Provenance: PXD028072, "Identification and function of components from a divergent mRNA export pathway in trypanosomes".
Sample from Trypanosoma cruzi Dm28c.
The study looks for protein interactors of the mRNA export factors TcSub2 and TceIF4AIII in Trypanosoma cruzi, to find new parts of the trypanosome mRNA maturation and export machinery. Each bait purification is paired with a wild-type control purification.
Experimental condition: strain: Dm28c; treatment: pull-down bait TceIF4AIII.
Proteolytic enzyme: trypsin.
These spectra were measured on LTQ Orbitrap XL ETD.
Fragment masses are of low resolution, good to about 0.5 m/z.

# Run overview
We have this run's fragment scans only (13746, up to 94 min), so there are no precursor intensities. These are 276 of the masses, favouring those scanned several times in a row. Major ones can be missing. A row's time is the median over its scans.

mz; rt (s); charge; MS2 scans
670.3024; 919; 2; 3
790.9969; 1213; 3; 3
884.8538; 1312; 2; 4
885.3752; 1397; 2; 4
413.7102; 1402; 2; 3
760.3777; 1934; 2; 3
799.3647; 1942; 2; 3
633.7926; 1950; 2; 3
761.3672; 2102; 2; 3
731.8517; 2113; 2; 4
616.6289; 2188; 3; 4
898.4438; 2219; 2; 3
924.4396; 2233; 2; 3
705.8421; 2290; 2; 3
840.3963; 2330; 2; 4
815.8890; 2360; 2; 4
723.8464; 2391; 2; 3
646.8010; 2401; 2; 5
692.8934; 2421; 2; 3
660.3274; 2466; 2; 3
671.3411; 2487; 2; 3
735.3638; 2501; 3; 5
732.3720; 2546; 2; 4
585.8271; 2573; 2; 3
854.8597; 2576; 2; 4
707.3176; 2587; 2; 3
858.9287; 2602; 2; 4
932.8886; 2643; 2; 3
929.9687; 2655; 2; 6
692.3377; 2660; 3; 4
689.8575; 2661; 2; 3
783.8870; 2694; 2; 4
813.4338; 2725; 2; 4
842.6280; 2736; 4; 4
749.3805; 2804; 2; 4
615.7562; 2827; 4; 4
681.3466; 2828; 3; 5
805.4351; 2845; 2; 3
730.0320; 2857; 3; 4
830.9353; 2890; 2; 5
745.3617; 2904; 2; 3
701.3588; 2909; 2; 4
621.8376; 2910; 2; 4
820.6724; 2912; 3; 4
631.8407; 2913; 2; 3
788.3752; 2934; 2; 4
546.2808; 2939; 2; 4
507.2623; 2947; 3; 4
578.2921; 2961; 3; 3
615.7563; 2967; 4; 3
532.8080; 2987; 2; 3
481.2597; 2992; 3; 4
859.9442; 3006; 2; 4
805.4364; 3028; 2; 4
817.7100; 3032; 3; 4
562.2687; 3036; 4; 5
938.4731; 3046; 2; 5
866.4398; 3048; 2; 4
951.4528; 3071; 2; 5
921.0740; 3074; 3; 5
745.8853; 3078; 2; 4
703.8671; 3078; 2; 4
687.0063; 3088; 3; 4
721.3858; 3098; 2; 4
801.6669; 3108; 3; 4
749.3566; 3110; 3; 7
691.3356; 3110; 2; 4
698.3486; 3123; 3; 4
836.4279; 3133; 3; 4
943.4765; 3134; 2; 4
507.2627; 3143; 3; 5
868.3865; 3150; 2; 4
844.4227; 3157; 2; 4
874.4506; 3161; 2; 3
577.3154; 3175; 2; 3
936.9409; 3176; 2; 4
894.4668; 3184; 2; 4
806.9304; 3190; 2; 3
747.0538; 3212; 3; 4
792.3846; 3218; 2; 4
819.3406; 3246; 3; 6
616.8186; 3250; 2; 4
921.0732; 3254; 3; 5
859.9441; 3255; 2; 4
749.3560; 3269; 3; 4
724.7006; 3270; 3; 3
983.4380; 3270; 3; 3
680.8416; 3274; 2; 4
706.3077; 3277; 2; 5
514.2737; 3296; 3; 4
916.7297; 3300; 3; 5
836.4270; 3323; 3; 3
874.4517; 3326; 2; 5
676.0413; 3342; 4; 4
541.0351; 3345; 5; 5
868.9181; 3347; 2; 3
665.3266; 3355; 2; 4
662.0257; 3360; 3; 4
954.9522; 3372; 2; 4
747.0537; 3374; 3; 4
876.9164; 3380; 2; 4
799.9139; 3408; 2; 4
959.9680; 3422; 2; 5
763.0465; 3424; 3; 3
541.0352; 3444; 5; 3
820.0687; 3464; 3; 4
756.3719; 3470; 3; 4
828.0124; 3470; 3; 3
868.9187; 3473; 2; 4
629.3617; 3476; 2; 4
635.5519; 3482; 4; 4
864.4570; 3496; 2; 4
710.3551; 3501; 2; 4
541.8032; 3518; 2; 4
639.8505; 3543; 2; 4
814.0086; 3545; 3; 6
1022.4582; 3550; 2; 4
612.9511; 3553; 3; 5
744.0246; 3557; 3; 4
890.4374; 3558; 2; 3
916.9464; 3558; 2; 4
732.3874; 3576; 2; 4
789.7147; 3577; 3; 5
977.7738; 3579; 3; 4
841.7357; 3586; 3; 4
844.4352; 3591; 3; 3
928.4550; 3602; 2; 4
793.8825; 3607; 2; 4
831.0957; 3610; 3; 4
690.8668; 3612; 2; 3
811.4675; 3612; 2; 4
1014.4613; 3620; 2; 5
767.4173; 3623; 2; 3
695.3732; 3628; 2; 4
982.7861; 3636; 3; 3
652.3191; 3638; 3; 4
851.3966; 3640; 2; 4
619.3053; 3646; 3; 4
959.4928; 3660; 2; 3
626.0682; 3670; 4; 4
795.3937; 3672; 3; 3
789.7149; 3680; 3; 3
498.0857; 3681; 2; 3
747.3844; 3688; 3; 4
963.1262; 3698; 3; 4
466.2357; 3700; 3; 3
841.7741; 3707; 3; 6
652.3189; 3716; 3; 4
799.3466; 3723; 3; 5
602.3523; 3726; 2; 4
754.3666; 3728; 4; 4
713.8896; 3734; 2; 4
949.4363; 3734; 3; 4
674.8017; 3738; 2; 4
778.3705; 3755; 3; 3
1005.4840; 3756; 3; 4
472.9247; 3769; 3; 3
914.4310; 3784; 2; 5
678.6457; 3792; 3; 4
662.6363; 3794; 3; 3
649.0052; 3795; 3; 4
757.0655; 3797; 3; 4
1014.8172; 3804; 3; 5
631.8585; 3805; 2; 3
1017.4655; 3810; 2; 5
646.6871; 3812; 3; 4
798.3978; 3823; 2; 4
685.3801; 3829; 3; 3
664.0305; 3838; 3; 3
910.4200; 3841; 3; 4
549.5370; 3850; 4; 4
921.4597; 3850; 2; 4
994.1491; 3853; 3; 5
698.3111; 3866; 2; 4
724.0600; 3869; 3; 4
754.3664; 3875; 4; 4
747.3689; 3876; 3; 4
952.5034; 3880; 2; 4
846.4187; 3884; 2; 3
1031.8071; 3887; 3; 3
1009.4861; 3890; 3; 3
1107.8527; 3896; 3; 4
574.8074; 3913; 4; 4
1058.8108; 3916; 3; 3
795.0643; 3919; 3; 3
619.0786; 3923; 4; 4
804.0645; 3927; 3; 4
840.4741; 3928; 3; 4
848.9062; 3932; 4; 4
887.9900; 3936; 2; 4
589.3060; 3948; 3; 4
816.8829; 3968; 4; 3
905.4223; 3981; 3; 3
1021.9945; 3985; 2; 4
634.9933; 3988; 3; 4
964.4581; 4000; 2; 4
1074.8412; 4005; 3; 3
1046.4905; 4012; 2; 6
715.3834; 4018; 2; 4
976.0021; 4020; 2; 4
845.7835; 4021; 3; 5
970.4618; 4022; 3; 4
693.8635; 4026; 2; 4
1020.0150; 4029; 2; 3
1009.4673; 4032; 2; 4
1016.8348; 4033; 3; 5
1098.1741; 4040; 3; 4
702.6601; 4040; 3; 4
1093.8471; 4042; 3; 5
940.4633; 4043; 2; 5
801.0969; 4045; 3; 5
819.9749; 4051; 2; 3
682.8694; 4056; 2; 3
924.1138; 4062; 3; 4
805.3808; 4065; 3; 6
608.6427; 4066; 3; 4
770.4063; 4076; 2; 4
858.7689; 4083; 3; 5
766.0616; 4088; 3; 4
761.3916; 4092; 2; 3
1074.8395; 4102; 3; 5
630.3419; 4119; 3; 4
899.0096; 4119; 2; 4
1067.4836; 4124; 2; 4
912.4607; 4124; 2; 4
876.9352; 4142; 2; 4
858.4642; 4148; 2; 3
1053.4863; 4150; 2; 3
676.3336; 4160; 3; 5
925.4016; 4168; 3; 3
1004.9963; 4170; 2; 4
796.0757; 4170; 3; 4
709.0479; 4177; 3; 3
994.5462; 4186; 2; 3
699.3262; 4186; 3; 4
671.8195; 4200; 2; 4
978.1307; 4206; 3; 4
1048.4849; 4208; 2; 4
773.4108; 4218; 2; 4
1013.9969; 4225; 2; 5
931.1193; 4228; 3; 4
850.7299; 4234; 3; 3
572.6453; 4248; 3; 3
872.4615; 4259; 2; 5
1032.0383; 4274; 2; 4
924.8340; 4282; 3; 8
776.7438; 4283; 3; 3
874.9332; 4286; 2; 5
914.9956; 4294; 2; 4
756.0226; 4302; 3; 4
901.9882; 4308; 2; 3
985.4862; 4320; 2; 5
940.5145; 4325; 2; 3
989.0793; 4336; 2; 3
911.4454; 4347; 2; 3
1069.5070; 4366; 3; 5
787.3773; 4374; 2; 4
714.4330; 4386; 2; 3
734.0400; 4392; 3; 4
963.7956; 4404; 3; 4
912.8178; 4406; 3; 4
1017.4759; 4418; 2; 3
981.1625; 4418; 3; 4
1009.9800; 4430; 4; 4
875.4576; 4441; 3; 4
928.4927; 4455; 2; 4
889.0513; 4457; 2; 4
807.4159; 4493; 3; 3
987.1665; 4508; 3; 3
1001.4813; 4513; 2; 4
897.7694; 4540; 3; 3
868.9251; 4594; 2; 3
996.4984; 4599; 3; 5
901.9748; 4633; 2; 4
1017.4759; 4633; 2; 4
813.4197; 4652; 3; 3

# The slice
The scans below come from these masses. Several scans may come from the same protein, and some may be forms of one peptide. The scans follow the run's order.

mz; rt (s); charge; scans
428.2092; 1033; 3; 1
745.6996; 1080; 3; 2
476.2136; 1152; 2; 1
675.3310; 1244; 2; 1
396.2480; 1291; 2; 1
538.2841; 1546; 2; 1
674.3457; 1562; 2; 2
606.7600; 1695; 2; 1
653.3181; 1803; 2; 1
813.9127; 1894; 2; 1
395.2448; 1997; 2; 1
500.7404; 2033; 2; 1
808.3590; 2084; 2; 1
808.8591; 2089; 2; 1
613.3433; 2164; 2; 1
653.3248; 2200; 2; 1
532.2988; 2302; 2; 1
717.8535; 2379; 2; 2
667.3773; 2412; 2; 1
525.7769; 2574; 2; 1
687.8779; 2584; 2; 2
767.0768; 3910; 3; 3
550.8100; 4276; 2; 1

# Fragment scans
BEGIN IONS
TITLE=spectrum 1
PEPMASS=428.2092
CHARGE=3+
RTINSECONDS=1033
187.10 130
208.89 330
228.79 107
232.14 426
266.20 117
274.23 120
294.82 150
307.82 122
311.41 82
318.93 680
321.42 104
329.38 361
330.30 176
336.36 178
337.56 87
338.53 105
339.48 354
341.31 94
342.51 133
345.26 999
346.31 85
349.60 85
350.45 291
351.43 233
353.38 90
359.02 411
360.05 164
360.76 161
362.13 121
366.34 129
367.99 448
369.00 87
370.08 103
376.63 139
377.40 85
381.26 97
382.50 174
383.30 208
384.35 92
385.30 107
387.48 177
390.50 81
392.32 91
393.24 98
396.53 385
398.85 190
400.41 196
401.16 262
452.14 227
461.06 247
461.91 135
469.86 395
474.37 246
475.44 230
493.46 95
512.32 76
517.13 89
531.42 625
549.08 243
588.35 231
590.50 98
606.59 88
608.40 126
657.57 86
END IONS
Annotated peaks:
232.14 → y2
345.26 → y3
474.37 → y4
531.42 → y5
588.35 → y6
294.82 → y6^2
608.40 → b6
469.86 → b10^2
Proposed sequence: ELHGGNSGGEIGR
Posterior probability: 99%
Protein: Flagellar attachment zone protein 1 conserved domain-containing protein (C4B63_24g197, A0A2V2VFP9)

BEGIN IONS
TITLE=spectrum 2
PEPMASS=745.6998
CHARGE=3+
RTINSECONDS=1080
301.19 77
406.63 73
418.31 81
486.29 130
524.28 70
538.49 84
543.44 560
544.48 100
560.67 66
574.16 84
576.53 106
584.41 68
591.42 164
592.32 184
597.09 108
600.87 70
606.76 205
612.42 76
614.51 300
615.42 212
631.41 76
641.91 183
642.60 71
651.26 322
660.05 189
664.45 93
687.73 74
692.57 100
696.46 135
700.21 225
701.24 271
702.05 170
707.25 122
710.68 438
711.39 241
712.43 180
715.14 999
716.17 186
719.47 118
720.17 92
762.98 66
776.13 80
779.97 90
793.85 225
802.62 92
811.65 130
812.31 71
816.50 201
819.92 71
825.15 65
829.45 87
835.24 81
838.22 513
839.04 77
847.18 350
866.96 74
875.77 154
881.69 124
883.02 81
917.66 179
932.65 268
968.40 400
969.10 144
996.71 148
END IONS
Annotated peaks:
301.19 → y3
486.29 → y5
543.44 → y6
614.51 → y7
816.50 → y9
917.66 → y10
696.46 → y16^2
574.16 → b13^2
660.05 → b15^2
710.68 → b16^2
811.65 → b18^2
847.18 → b19^2
875.77 → b20^2
968.40 → b22^2
996.71 → b23^2
802.62 → b18-H2O^2
838.22 → b19-H2O^2
932.65 → b21^2 or y21-H2O^2
544.48 → y6+i
Proposed sequence: KGAPQTSSSGGSTTATTTAGNAGPK
Posterior probability: 90%
Protein: Uncharacterized protein (TCDM_08956, V5BFM4)

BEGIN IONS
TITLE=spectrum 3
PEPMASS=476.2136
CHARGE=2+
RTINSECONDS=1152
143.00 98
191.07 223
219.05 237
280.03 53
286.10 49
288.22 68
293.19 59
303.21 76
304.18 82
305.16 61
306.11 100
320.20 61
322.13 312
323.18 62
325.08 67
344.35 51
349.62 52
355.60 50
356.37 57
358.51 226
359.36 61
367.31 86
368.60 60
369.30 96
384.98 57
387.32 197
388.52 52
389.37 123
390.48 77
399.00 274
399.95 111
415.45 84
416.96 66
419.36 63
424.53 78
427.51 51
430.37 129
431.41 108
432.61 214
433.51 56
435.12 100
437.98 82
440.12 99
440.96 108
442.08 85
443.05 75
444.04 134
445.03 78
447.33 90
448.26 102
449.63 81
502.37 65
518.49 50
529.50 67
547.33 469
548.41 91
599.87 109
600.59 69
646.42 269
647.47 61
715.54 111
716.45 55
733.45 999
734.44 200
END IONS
Annotated peaks:
303.21 → y2
547.33 → y4
646.42 → y5
733.45 → y6
367.31 → y6^2
219.05 → b2
306.11 → b3
288.22 → b3-H2O
387.32 → b4-H2O
502.37 → b5-H2O
191.07 → a2
548.41 → y4+i
647.47 → y5+i
734.44 → y6+i
Proposed sequence: SMSVDEQR
Posterior probability: 99%
Protein: Polyadenylate-binding protein (TCDM_01672, V5BYR2)

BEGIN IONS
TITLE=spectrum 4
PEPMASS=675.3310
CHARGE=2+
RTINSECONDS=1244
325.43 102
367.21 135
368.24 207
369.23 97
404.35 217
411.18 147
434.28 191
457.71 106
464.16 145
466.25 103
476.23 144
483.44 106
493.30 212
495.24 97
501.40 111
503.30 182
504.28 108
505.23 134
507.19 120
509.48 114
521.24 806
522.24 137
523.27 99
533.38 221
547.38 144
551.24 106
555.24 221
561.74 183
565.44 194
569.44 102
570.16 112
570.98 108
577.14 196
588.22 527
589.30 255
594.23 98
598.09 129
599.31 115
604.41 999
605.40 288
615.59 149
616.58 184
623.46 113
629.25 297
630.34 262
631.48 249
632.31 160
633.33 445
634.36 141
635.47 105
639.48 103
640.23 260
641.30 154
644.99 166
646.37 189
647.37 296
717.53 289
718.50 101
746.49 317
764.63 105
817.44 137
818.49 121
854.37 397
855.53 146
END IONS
Annotated peaks:
404.35 → y3
533.38 → y4
604.41 → y5
717.53 → y6
854.37 → y7
368.24 → b3
633.33 → b5
746.49 → b6
817.44 → b7
605.40 → y5+i
634.36 → b5+i
718.50 → y6+i
855.53 → y7+i
Proposed sequence: (-17.03)-QQQQHIAEQTR
Posterior probability: 99%
Protein: Pumilio/PUF RNA binding protein 2 (TCDM_05259, V5BJ54)

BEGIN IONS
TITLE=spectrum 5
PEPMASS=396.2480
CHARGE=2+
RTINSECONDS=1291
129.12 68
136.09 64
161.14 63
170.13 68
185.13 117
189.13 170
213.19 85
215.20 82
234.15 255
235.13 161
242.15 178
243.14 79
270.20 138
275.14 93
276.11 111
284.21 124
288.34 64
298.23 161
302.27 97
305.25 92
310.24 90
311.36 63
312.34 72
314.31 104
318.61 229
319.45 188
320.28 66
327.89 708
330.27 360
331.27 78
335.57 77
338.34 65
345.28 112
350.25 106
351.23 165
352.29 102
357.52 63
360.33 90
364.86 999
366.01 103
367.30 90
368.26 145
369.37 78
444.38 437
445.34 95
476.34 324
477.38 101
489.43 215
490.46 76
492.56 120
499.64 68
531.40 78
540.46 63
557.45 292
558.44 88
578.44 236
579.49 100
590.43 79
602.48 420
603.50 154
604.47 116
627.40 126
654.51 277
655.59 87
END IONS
Annotated peaks:
345.28 → y3
444.38 → y4
557.45 → y5
654.51 → y6
327.89 → y6^2
540.46 → y5-NH3
330.27 → b3-H2O
445.34 → y4+i
558.44 → y5+i
655.59 → y6+i
Proposed sequence: HPIVIGR
Posterior probability: 95%
Protein: Isocitrate dehydrogenase [NADP] (C4B63_19g185, A0A2V2VIQ4)

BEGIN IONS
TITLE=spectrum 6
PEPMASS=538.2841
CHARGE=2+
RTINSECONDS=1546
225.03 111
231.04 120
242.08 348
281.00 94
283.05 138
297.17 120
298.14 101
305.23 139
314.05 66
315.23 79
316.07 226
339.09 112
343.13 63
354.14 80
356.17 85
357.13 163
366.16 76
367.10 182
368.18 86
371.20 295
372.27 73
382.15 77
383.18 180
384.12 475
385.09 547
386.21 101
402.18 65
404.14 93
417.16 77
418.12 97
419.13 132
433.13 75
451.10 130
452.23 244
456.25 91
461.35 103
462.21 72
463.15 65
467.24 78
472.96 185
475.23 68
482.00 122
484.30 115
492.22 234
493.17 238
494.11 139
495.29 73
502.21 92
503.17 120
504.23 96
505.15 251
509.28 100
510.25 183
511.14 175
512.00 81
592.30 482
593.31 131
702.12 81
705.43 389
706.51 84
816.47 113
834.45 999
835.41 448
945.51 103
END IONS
Annotated peaks:
305.23 → y3
592.30 → y6
705.43 → y7
834.45 → y8
482.00 → y9^2
242.08 → b2
371.20 → b3
484.30 → b4
402.18 → y4-H2O
816.47 → y8-H2O
945.51 → y9-NH3
354.14 → b3-NH3
467.24 → b4-NH3
343.13 → a3
456.25 → a4
372.27 → b3+i
593.31 → y6+i
706.51 → y7+i
835.41 → y8+i
Proposed sequence: LQEIATDTGK
Posterior probability: 99%
Protein: Flagellar attachment zone protein 1 conserved domain-containing protein (C4B63_24g197, A0A2V2VFP9)

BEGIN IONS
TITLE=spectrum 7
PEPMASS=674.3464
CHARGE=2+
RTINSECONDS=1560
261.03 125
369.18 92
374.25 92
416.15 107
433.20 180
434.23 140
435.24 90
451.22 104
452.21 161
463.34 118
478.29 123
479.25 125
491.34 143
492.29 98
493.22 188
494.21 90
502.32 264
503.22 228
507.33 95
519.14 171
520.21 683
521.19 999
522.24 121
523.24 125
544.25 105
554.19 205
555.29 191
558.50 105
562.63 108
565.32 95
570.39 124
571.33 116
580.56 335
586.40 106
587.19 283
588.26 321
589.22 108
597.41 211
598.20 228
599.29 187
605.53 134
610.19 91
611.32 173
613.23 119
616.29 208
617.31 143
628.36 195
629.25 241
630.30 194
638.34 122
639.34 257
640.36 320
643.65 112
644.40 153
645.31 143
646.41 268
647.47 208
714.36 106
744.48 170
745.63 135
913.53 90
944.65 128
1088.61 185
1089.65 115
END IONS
Annotated peaks:
261.03 → y2
374.25 → y3
502.32 → y4
616.29 → y5
744.48 → y6
944.65 → y8
1088.61 → y10
580.56 → y11^2
491.34 → b6
714.36 → b8-H2O
1089.65 → y10+i
Proposed sequence: TSAGSSLQNQINK
Posterior probability: 99%
Protein: Pumilio/PUF RNA binding protein 2 (TCDM_05259, V5BJ54)

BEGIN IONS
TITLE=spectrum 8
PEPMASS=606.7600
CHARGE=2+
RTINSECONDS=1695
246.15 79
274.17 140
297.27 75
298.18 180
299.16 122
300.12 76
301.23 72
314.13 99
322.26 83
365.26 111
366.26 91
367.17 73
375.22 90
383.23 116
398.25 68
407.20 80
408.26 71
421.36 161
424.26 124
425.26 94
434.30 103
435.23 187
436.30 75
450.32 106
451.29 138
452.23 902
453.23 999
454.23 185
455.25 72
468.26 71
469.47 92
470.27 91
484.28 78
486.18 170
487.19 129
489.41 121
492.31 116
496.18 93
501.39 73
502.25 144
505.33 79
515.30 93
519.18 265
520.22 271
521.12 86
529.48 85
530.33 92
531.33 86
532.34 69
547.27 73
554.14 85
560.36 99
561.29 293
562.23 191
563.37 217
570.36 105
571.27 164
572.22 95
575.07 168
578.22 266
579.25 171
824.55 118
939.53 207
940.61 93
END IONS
Annotated peaks:
322.26 → y2
421.36 → y3
492.31 → y4
824.55 → y7
939.53 → y8
563.37 → y9^2
274.17 → b2
246.15 → a2
940.61 → y8+i
Proposed sequence: SWDGM(+15.99)QAVM(+15.99)R
Posterior probability: 90%
Protein: Flagellar attachment zone protein 1 conserved domain-containing protein (C4B63_24g197, A0A2V2VFP9)

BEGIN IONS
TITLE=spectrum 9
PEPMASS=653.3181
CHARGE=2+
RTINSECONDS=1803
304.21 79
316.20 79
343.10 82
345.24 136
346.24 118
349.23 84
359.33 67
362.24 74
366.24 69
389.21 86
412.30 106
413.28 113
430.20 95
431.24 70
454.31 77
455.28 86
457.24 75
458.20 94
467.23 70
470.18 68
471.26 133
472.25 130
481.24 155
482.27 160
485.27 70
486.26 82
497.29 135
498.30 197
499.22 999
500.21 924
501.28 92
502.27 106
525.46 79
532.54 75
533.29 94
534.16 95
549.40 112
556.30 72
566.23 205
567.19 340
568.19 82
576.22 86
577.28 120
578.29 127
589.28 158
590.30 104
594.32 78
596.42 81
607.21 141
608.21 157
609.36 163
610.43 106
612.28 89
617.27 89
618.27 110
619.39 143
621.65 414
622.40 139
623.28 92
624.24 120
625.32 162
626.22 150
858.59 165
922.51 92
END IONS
Annotated peaks: nothing assigned
Proposed sequence: no reliable match

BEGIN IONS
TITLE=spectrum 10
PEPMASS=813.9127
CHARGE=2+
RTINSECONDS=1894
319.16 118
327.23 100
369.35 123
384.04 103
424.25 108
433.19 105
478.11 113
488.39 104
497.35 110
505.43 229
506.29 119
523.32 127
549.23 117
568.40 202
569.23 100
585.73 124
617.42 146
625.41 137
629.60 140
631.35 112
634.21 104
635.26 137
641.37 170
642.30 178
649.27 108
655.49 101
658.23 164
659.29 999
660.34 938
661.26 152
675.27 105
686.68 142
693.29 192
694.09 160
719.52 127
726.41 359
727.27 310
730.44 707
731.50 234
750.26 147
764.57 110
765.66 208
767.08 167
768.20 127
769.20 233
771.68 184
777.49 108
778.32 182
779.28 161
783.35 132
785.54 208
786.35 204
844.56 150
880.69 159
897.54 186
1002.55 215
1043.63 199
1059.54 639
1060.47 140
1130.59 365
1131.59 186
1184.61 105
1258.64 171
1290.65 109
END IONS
Annotated peaks:
319.16 → y3
505.43 → y5
730.44 → y7
844.56 → y8
1002.55 → y10
1059.54 → y11
1130.59 → y12
1258.64 → y13
369.35 → b4
497.35 → b5
568.40 → b6
625.41 → b7
897.54 → b10
1290.65 → b14-H2O
569.23 → b6+i
731.50 → y7+i
1060.47 → y11+i
1131.59 → y12+i
Proposed sequence: AIALQAGGTNPQGEGSR
Posterior probability: 99%
Protein: Peroxisome targeting signal 1 receptor (TCDM_08436, V5B7T1)

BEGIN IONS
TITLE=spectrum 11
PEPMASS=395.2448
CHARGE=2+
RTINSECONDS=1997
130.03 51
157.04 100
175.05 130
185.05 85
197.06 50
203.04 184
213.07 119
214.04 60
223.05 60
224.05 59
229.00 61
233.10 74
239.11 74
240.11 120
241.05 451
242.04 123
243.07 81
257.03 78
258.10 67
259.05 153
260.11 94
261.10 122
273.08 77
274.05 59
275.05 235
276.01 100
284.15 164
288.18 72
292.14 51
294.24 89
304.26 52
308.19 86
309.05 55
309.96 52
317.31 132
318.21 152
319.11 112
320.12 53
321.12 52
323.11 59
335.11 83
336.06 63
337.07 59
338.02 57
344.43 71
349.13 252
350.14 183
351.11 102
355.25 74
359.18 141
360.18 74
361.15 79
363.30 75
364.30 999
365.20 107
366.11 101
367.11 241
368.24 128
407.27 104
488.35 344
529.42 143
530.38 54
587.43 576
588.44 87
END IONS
Annotated peaks:
288.18 → y2
488.35 → y4
587.43 → y5
294.24 → y5^2
203.04 → b2
157.04 → y1-H2O
185.05 → b2-H2O
284.15 → b3-H2O
175.05 → y1 or a2
588.44 → y5+i
Proposed sequence: TTVSILR
Posterior probability: 80%
Protein: 5'-3' exoribonuclease 2 (TCDM_09289, V5D681), if the peptide is right

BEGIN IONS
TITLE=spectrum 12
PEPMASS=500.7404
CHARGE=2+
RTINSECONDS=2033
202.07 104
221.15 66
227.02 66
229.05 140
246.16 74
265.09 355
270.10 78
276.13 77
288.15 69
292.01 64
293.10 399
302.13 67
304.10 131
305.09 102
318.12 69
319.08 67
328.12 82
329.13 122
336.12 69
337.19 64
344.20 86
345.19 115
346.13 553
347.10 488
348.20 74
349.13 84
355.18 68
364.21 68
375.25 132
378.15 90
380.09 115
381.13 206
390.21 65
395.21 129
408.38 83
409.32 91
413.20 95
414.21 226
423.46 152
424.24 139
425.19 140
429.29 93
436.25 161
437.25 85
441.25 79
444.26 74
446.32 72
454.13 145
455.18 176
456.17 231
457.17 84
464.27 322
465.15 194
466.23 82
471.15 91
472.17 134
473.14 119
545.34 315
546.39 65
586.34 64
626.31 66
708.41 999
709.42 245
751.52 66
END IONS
Annotated peaks:
246.16 → y2
375.25 → y3
545.34 → y5
708.41 → y6
293.10 → b2
456.17 → b3
626.31 → b5
276.13 → b2-NH3
265.09 → a2
457.17 → b3+i
546.39 → y5+i
709.42 → y6+i
Proposed sequence: YEYGLEAR
Posterior probability: 90%
Protein: Flagellar attachment zone protein 1 conserved domain-containing protein (C4B63_24g197, A0A2V2VFP9)

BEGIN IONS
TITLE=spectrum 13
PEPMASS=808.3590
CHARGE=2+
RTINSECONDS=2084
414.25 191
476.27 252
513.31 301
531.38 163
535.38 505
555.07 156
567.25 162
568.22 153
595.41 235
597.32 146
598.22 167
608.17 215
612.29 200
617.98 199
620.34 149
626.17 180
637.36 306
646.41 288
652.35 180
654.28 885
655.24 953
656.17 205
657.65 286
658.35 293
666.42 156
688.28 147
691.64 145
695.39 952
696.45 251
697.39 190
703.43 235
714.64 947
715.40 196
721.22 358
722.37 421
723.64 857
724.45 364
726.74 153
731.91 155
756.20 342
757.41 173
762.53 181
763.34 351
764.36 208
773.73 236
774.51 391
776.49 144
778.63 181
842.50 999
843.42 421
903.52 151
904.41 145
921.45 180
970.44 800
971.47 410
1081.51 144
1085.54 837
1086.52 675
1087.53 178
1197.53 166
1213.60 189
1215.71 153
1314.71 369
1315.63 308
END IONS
Annotated peaks:
535.38 → y5
695.39 → y6
842.50 → y7
970.44 → y9
1085.54 → y10
1213.60 → y11
1314.71 → y12
723.64 → y13^2
531.38 → b5
646.41 → b6
703.43 → b7
774.51 → b8
921.45 → b9
1081.51 → b10
513.31 → b5-H2O
903.52 → b9-H2O
696.45 → y6+i
843.42 → y7+i
971.47 → y9+i
1086.52 → y10+i
1315.63 → y12+i
Proposed sequence: AVMTQDGAFC(+57.02)GTETK
Posterior probability: 99%
Protein: 5'-3' exoribonuclease 2 (TCDM_09289, V5D681)

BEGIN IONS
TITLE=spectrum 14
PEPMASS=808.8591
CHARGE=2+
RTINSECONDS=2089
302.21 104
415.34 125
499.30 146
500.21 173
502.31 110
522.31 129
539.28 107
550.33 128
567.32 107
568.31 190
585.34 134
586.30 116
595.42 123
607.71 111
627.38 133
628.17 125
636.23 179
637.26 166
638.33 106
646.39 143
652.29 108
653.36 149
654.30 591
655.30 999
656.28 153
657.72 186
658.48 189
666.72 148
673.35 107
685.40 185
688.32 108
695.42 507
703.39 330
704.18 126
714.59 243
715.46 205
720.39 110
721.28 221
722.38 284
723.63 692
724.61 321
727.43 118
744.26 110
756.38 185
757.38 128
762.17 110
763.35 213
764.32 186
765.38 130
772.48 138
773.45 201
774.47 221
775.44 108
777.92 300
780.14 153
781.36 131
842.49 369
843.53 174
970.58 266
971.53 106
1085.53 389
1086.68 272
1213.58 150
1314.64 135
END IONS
Annotated peaks:
695.42 → y6
842.49 → y7
970.58 → y9
1085.53 → y10
1213.58 → y11
1314.64 → y12
723.63 → y13^2
302.21 → b3
646.39 → b6
703.39 → b7
774.47 → b8
685.40 → b7-H2O
756.38 → b8-H2O
775.44 → b8+i
843.53 → y7+i
971.53 → y9+i
1086.68 → y10+i
Proposed sequence: AVMTQDGAFC(+57.02)GTETK via the M+1 peak
Posterior probability: 99%
Protein: 5'-3' exoribonuclease 2 (TCDM_09289, V5D681)

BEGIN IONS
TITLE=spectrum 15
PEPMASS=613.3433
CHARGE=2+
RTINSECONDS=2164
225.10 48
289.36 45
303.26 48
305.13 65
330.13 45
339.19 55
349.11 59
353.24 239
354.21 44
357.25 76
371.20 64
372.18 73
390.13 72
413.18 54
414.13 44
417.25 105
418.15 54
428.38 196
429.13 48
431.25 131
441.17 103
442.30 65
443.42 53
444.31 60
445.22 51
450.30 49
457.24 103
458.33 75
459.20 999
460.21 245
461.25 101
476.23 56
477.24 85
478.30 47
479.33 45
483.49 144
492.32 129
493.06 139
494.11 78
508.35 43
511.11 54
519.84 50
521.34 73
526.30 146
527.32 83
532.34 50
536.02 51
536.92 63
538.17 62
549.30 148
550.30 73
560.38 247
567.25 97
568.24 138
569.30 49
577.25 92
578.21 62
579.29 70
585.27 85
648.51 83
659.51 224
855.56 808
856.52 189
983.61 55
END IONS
Annotated peaks:
289.36 → y3
431.25 → y5
560.38 → y6
659.51 → y7
855.56 → y9
428.38 → y9^2
983.61 → y10
492.32 → y10^2
371.20 → b3
567.25 → b5
483.49 → y10-H2O^2
225.10 → b2-H2O
353.24 → b3-H2O
450.30 → b4-H2O
549.30 → b5-H2O
648.51 → b6-H2O
856.52 → y9+i
Proposed sequence: EIQPVVEAAAAK
Posterior probability: 99%
Protein: 6-phosphogluconate dehydrogenase, decarboxylating (TCDM_00158, V5C2V4)

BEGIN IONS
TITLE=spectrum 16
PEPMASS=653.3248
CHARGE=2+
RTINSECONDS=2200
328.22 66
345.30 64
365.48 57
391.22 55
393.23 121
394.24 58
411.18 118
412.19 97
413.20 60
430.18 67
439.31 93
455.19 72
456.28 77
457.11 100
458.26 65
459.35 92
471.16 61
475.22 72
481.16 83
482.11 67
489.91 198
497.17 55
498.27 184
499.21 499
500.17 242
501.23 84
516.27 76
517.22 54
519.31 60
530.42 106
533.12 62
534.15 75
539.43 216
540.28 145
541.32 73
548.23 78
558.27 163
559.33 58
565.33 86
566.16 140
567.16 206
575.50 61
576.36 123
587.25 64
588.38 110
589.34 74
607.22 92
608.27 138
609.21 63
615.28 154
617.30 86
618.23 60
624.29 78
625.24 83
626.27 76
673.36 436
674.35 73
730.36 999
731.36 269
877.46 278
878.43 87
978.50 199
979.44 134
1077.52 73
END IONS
Annotated peaks:
391.22 → y3
519.31 → y4
673.36 → y6
730.36 → y7
877.46 → y8
439.31 → y8^2
978.50 → y9
489.91 → y9^2
1077.52 → y10
539.43 → y10^2
328.22 → b3
411.18 → b4-H2O
615.28 → b6-H2O
558.27 → y5-H2O or b5-H2O
576.36 → b5 or y5
674.35 → y6+i
731.36 → y7+i
878.43 → y8+i
979.44 → y9+i
Proposed sequence: EVVTFGPGQESR
Posterior probability: 99%
Protein: 5'-3' exoribonuclease 2 (TCDM_09289, V5D681)

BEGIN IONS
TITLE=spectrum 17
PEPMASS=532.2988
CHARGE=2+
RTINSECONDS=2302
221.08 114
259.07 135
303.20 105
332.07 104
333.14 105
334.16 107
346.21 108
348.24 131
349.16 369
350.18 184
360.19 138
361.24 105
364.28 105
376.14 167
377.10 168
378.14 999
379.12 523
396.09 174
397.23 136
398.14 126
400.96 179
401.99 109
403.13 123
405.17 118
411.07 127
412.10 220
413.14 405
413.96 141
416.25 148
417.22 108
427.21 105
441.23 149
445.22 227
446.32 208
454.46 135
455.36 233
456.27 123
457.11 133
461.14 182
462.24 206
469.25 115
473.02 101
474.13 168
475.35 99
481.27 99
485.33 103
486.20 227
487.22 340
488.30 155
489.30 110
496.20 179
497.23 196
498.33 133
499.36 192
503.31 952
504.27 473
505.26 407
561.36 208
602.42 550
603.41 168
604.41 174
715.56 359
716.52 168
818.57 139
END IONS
Annotated peaks:
303.20 → y2
416.25 → y3
503.31 → y4
602.42 → y5
715.56 → y6
221.08 → b2
349.16 → b3
462.24 → b4
561.36 → b5
485.33 → y4-H2O
332.07 → b3-NH3
445.22 → b4-NH3
603.41 → y5+i
716.52 → y6+i
Proposed sequence: YGQLVSLQR
Posterior probability: 99%
Protein: 6-phosphogluconate dehydrogenase, decarboxylating (TCDM_00158, V5C2V4)

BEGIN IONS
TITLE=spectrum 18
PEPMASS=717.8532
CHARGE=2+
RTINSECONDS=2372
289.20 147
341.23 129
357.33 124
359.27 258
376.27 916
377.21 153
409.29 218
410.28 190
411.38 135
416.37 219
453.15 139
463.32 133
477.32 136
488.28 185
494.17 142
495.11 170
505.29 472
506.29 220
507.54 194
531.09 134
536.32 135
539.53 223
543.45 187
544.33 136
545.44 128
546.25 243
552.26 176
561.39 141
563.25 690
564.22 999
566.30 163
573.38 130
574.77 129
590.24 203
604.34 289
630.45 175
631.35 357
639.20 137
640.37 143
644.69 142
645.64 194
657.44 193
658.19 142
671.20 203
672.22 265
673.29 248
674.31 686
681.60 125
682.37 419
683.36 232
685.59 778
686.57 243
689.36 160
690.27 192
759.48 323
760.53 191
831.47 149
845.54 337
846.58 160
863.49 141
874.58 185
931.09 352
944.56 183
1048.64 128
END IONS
Annotated peaks: nothing assigned
Proposed sequence: no reliable match

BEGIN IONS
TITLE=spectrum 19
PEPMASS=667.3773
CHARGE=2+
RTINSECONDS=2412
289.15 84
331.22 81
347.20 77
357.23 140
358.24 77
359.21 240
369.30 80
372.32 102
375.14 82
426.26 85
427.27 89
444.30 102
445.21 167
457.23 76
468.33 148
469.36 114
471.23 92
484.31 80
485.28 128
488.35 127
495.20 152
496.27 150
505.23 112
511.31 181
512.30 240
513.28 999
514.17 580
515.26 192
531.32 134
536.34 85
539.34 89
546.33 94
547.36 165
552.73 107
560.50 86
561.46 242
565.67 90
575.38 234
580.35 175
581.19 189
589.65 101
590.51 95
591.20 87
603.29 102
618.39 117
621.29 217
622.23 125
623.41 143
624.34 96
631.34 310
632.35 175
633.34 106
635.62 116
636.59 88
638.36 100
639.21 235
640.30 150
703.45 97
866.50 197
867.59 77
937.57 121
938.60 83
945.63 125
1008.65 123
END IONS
Annotated peaks:
488.35 → y4
575.38 → y5
703.45 → y6
866.50 → y7
937.57 → y8
1008.65 → y9
561.46 → y10^2
468.33 → b5
631.34 → b6
945.63 → b9
369.30 → a4
867.59 → y7+i
938.60 → y8+i
Proposed sequence: VLLAAYQSVQNK
Posterior probability: 99%
Protein: 5'-3' exoribonuclease 2 (TCDM_09289, V5D681)

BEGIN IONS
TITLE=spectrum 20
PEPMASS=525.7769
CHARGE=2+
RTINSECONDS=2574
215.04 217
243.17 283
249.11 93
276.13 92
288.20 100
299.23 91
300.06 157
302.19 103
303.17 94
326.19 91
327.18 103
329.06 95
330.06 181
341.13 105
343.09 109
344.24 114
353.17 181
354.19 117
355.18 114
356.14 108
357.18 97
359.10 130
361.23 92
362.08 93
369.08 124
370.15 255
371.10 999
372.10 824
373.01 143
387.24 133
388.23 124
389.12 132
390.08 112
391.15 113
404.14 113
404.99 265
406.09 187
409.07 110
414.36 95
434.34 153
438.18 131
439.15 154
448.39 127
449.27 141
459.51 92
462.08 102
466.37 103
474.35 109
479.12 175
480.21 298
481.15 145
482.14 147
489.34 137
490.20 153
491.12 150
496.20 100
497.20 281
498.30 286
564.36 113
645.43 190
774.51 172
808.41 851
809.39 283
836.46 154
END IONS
Annotated peaks:
288.20 → y2
387.24 → y3
645.43 → y5
808.41 → y6
243.17 → b2
215.04 → a2
809.39 → y6+i
Proposed sequence: LEYEEVLR
Posterior probability: 85%
Protein: Flagellar attachment zone protein 1 conserved domain-containing protein (C4B63_24g197, A0A2V2VFP9)

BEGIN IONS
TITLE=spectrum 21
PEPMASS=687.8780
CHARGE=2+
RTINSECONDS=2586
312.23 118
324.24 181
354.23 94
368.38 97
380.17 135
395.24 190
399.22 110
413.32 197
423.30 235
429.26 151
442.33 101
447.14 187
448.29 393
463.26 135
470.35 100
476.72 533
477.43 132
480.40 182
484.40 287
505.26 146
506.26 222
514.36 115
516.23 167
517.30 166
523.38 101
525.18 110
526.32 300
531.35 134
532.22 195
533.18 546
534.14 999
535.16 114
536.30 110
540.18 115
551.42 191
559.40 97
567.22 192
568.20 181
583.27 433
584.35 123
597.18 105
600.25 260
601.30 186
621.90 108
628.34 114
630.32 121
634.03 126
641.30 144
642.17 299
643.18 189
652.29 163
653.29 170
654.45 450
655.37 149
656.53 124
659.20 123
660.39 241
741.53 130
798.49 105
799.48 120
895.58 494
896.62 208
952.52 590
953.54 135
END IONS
Annotated peaks:
312.23 → y2
413.32 → y3
484.40 → y4
654.45 → y6
741.53 → y7
798.49 → y8
895.58 → y9
448.29 → y9^2
952.52 → y10
476.72 → y10^2
526.32 → y11^2
324.24 → b3
423.30 → b4
480.40 → b5
463.26 → b5-NH3
559.40 → b6-H2O
583.27 → y5 or y12^2
655.37 → y6+i
896.62 → y9+i
953.54 → y10+i
Proposed sequence: (-17.03)-QVIVGPGSAVATHR
Posterior probability: 99%
Protein: L-2-hydroxyglutarate dehydrogenase, mitochondrial (TCDM_03536, V5DK53)

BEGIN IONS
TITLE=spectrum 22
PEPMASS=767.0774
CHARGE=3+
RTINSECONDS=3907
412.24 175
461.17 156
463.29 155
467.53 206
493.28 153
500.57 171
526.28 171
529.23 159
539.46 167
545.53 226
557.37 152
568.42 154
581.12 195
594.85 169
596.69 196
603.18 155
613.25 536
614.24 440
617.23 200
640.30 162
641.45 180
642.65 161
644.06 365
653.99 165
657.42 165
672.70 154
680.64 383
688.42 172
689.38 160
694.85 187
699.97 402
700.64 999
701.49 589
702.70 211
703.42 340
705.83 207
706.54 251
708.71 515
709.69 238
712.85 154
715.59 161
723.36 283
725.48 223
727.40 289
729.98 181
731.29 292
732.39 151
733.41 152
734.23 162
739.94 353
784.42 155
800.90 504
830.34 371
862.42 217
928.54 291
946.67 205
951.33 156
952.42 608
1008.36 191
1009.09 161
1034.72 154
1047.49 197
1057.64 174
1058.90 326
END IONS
Annotated peaks: nothing assigned
Proposed sequence: unidentified

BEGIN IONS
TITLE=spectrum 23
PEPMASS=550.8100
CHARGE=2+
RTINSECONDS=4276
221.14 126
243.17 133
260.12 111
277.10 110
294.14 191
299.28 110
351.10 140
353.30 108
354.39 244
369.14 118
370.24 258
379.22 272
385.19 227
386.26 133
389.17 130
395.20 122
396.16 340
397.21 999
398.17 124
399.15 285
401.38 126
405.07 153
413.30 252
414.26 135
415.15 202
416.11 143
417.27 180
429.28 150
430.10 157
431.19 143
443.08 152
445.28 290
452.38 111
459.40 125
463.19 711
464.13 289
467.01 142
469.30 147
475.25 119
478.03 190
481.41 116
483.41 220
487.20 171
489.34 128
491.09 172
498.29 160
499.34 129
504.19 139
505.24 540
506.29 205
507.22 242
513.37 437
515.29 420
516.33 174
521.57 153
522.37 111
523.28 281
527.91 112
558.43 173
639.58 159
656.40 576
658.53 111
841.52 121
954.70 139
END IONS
Annotated peaks:
260.12 → y3
445.28 → y5
558.43 → y6
299.28 → b3
430.10 → b4
656.40 → b6
841.52 → b8
954.70 → b9
370.24 → y4-H2O
413.30 → b4-NH3
Proposed sequence: ALNMLLGQLAG
Posterior probability: 90%
Protein: 40S ribosomal protein S12 (C4B63_63g282c, A0A2V2V275)

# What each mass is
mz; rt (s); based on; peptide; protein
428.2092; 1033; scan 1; ELHGGNSGGEIGR; Flagellar attachment zone protein 1 conserved domain-containing protein (A0A2V2VFP9)
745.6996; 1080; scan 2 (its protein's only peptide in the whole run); KGAPQTSSSGGSTTATTTAGNAGPK; Uncharacterized protein (V5BFM4) (rests on one peptide)
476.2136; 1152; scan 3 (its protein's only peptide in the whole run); SMSVDEQR; Polyadenylate-binding protein (V5BYR2) (rests on one peptide)
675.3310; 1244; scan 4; (-17.03)-QQQQHIAEQTR; Pumilio/PUF RNA binding protein 2 (V5BJ54)
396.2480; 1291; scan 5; HPIVIGR; Isocitrate dehydrogenase [NADP] (A0A2V2VIQ4)
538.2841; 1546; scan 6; LQEIATDTGK; Flagellar attachment zone protein 1 conserved domain-containing protein (A0A2V2VFP9)
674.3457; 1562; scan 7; TSAGSSLQNQINK; Pumilio/PUF RNA binding protein 2 (V5BJ54)
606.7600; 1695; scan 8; SWDGM(+15.99)QAVM(+15.99)R; Flagellar attachment zone protein 1 conserved domain-containing protein (A0A2V2VFP9)
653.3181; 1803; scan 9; unlabelled; -
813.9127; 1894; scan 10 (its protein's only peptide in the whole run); AIALQAGGTNPQGEGSR; Peroxisome targeting signal 1 receptor (V5B7T1) (rests on one peptide)
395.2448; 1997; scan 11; TTVSILR (uncertain); 5'-3' exoribonuclease 2 (V5D681), if the peptide is right
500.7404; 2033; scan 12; YEYGLEAR; Flagellar attachment zone protein 1 conserved domain-containing protein (A0A2V2VFP9)
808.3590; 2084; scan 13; AVMTQDGAFC(+57.02)GTETK; 5'-3' exoribonuclease 2 (V5D681)
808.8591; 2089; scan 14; AVMTQDGAFC(+57.02)GTETK via the M+1 peak; 5'-3' exoribonuclease 2 (V5D681)
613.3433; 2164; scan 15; EIQPVVEAAAAK; 6-phosphogluconate dehydrogenase, decarboxylating (V5C2V4)
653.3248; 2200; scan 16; EVVTFGPGQESR; 5'-3' exoribonuclease 2 (V5D681)
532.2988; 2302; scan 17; YGQLVSLQR; 6-phosphogluconate dehydrogenase, decarboxylating (V5C2V4)
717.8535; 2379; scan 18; unlabelled; -
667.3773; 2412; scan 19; VLLAAYQSVQNK; 5'-3' exoribonuclease 2 (V5D681)
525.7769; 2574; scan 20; LEYEEVLR; Flagellar attachment zone protein 1 conserved domain-containing protein (A0A2V2VFP9)
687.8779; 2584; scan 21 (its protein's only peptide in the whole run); (-17.03)-QVIVGPGSAVATHR; L-2-hydroxyglutarate dehydrogenase, mitochondrial (V5DK53) (rests on one peptide)
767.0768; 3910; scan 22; unlabelled; -
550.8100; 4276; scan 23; ALNMLLGQLAG; 40S ribosomal protein S12 (A0A2V2V275)

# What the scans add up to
- Scans 1, 6, 8, 12 and 20: 5 peptides of Flagellar attachment zone protein 1 conserved domain-containing protein (C4B63_24g197, A0A2V2VFP9). These scans cover residues 65-74, 173-182, 218-230, 587-594 and 639-646 of its 795 residues.
- Scans 4 and 7: 2 peptides of Pumilio/PUF RNA binding protein 2 (TCDM_05259, V5BJ54). These scans cover residues 227-239 and 613-623 of its 885 residues.
- Scans 13, 14, 16 and 19: 3 peptides of 5'-3' exoribonuclease 2 (TCDM_09289, V5D681). These scans cover residues 134-145, 459-470 and 621-635 of its 1350 residues. Scan 11 may belong here too.
- Scans 15 and 17: 2 peptides of 6-phosphogluconate dehydrogenase, decarboxylating (TCDM_00158, V5C2V4). These scans cover residues 152-163 and 444-452 of its 477 residues.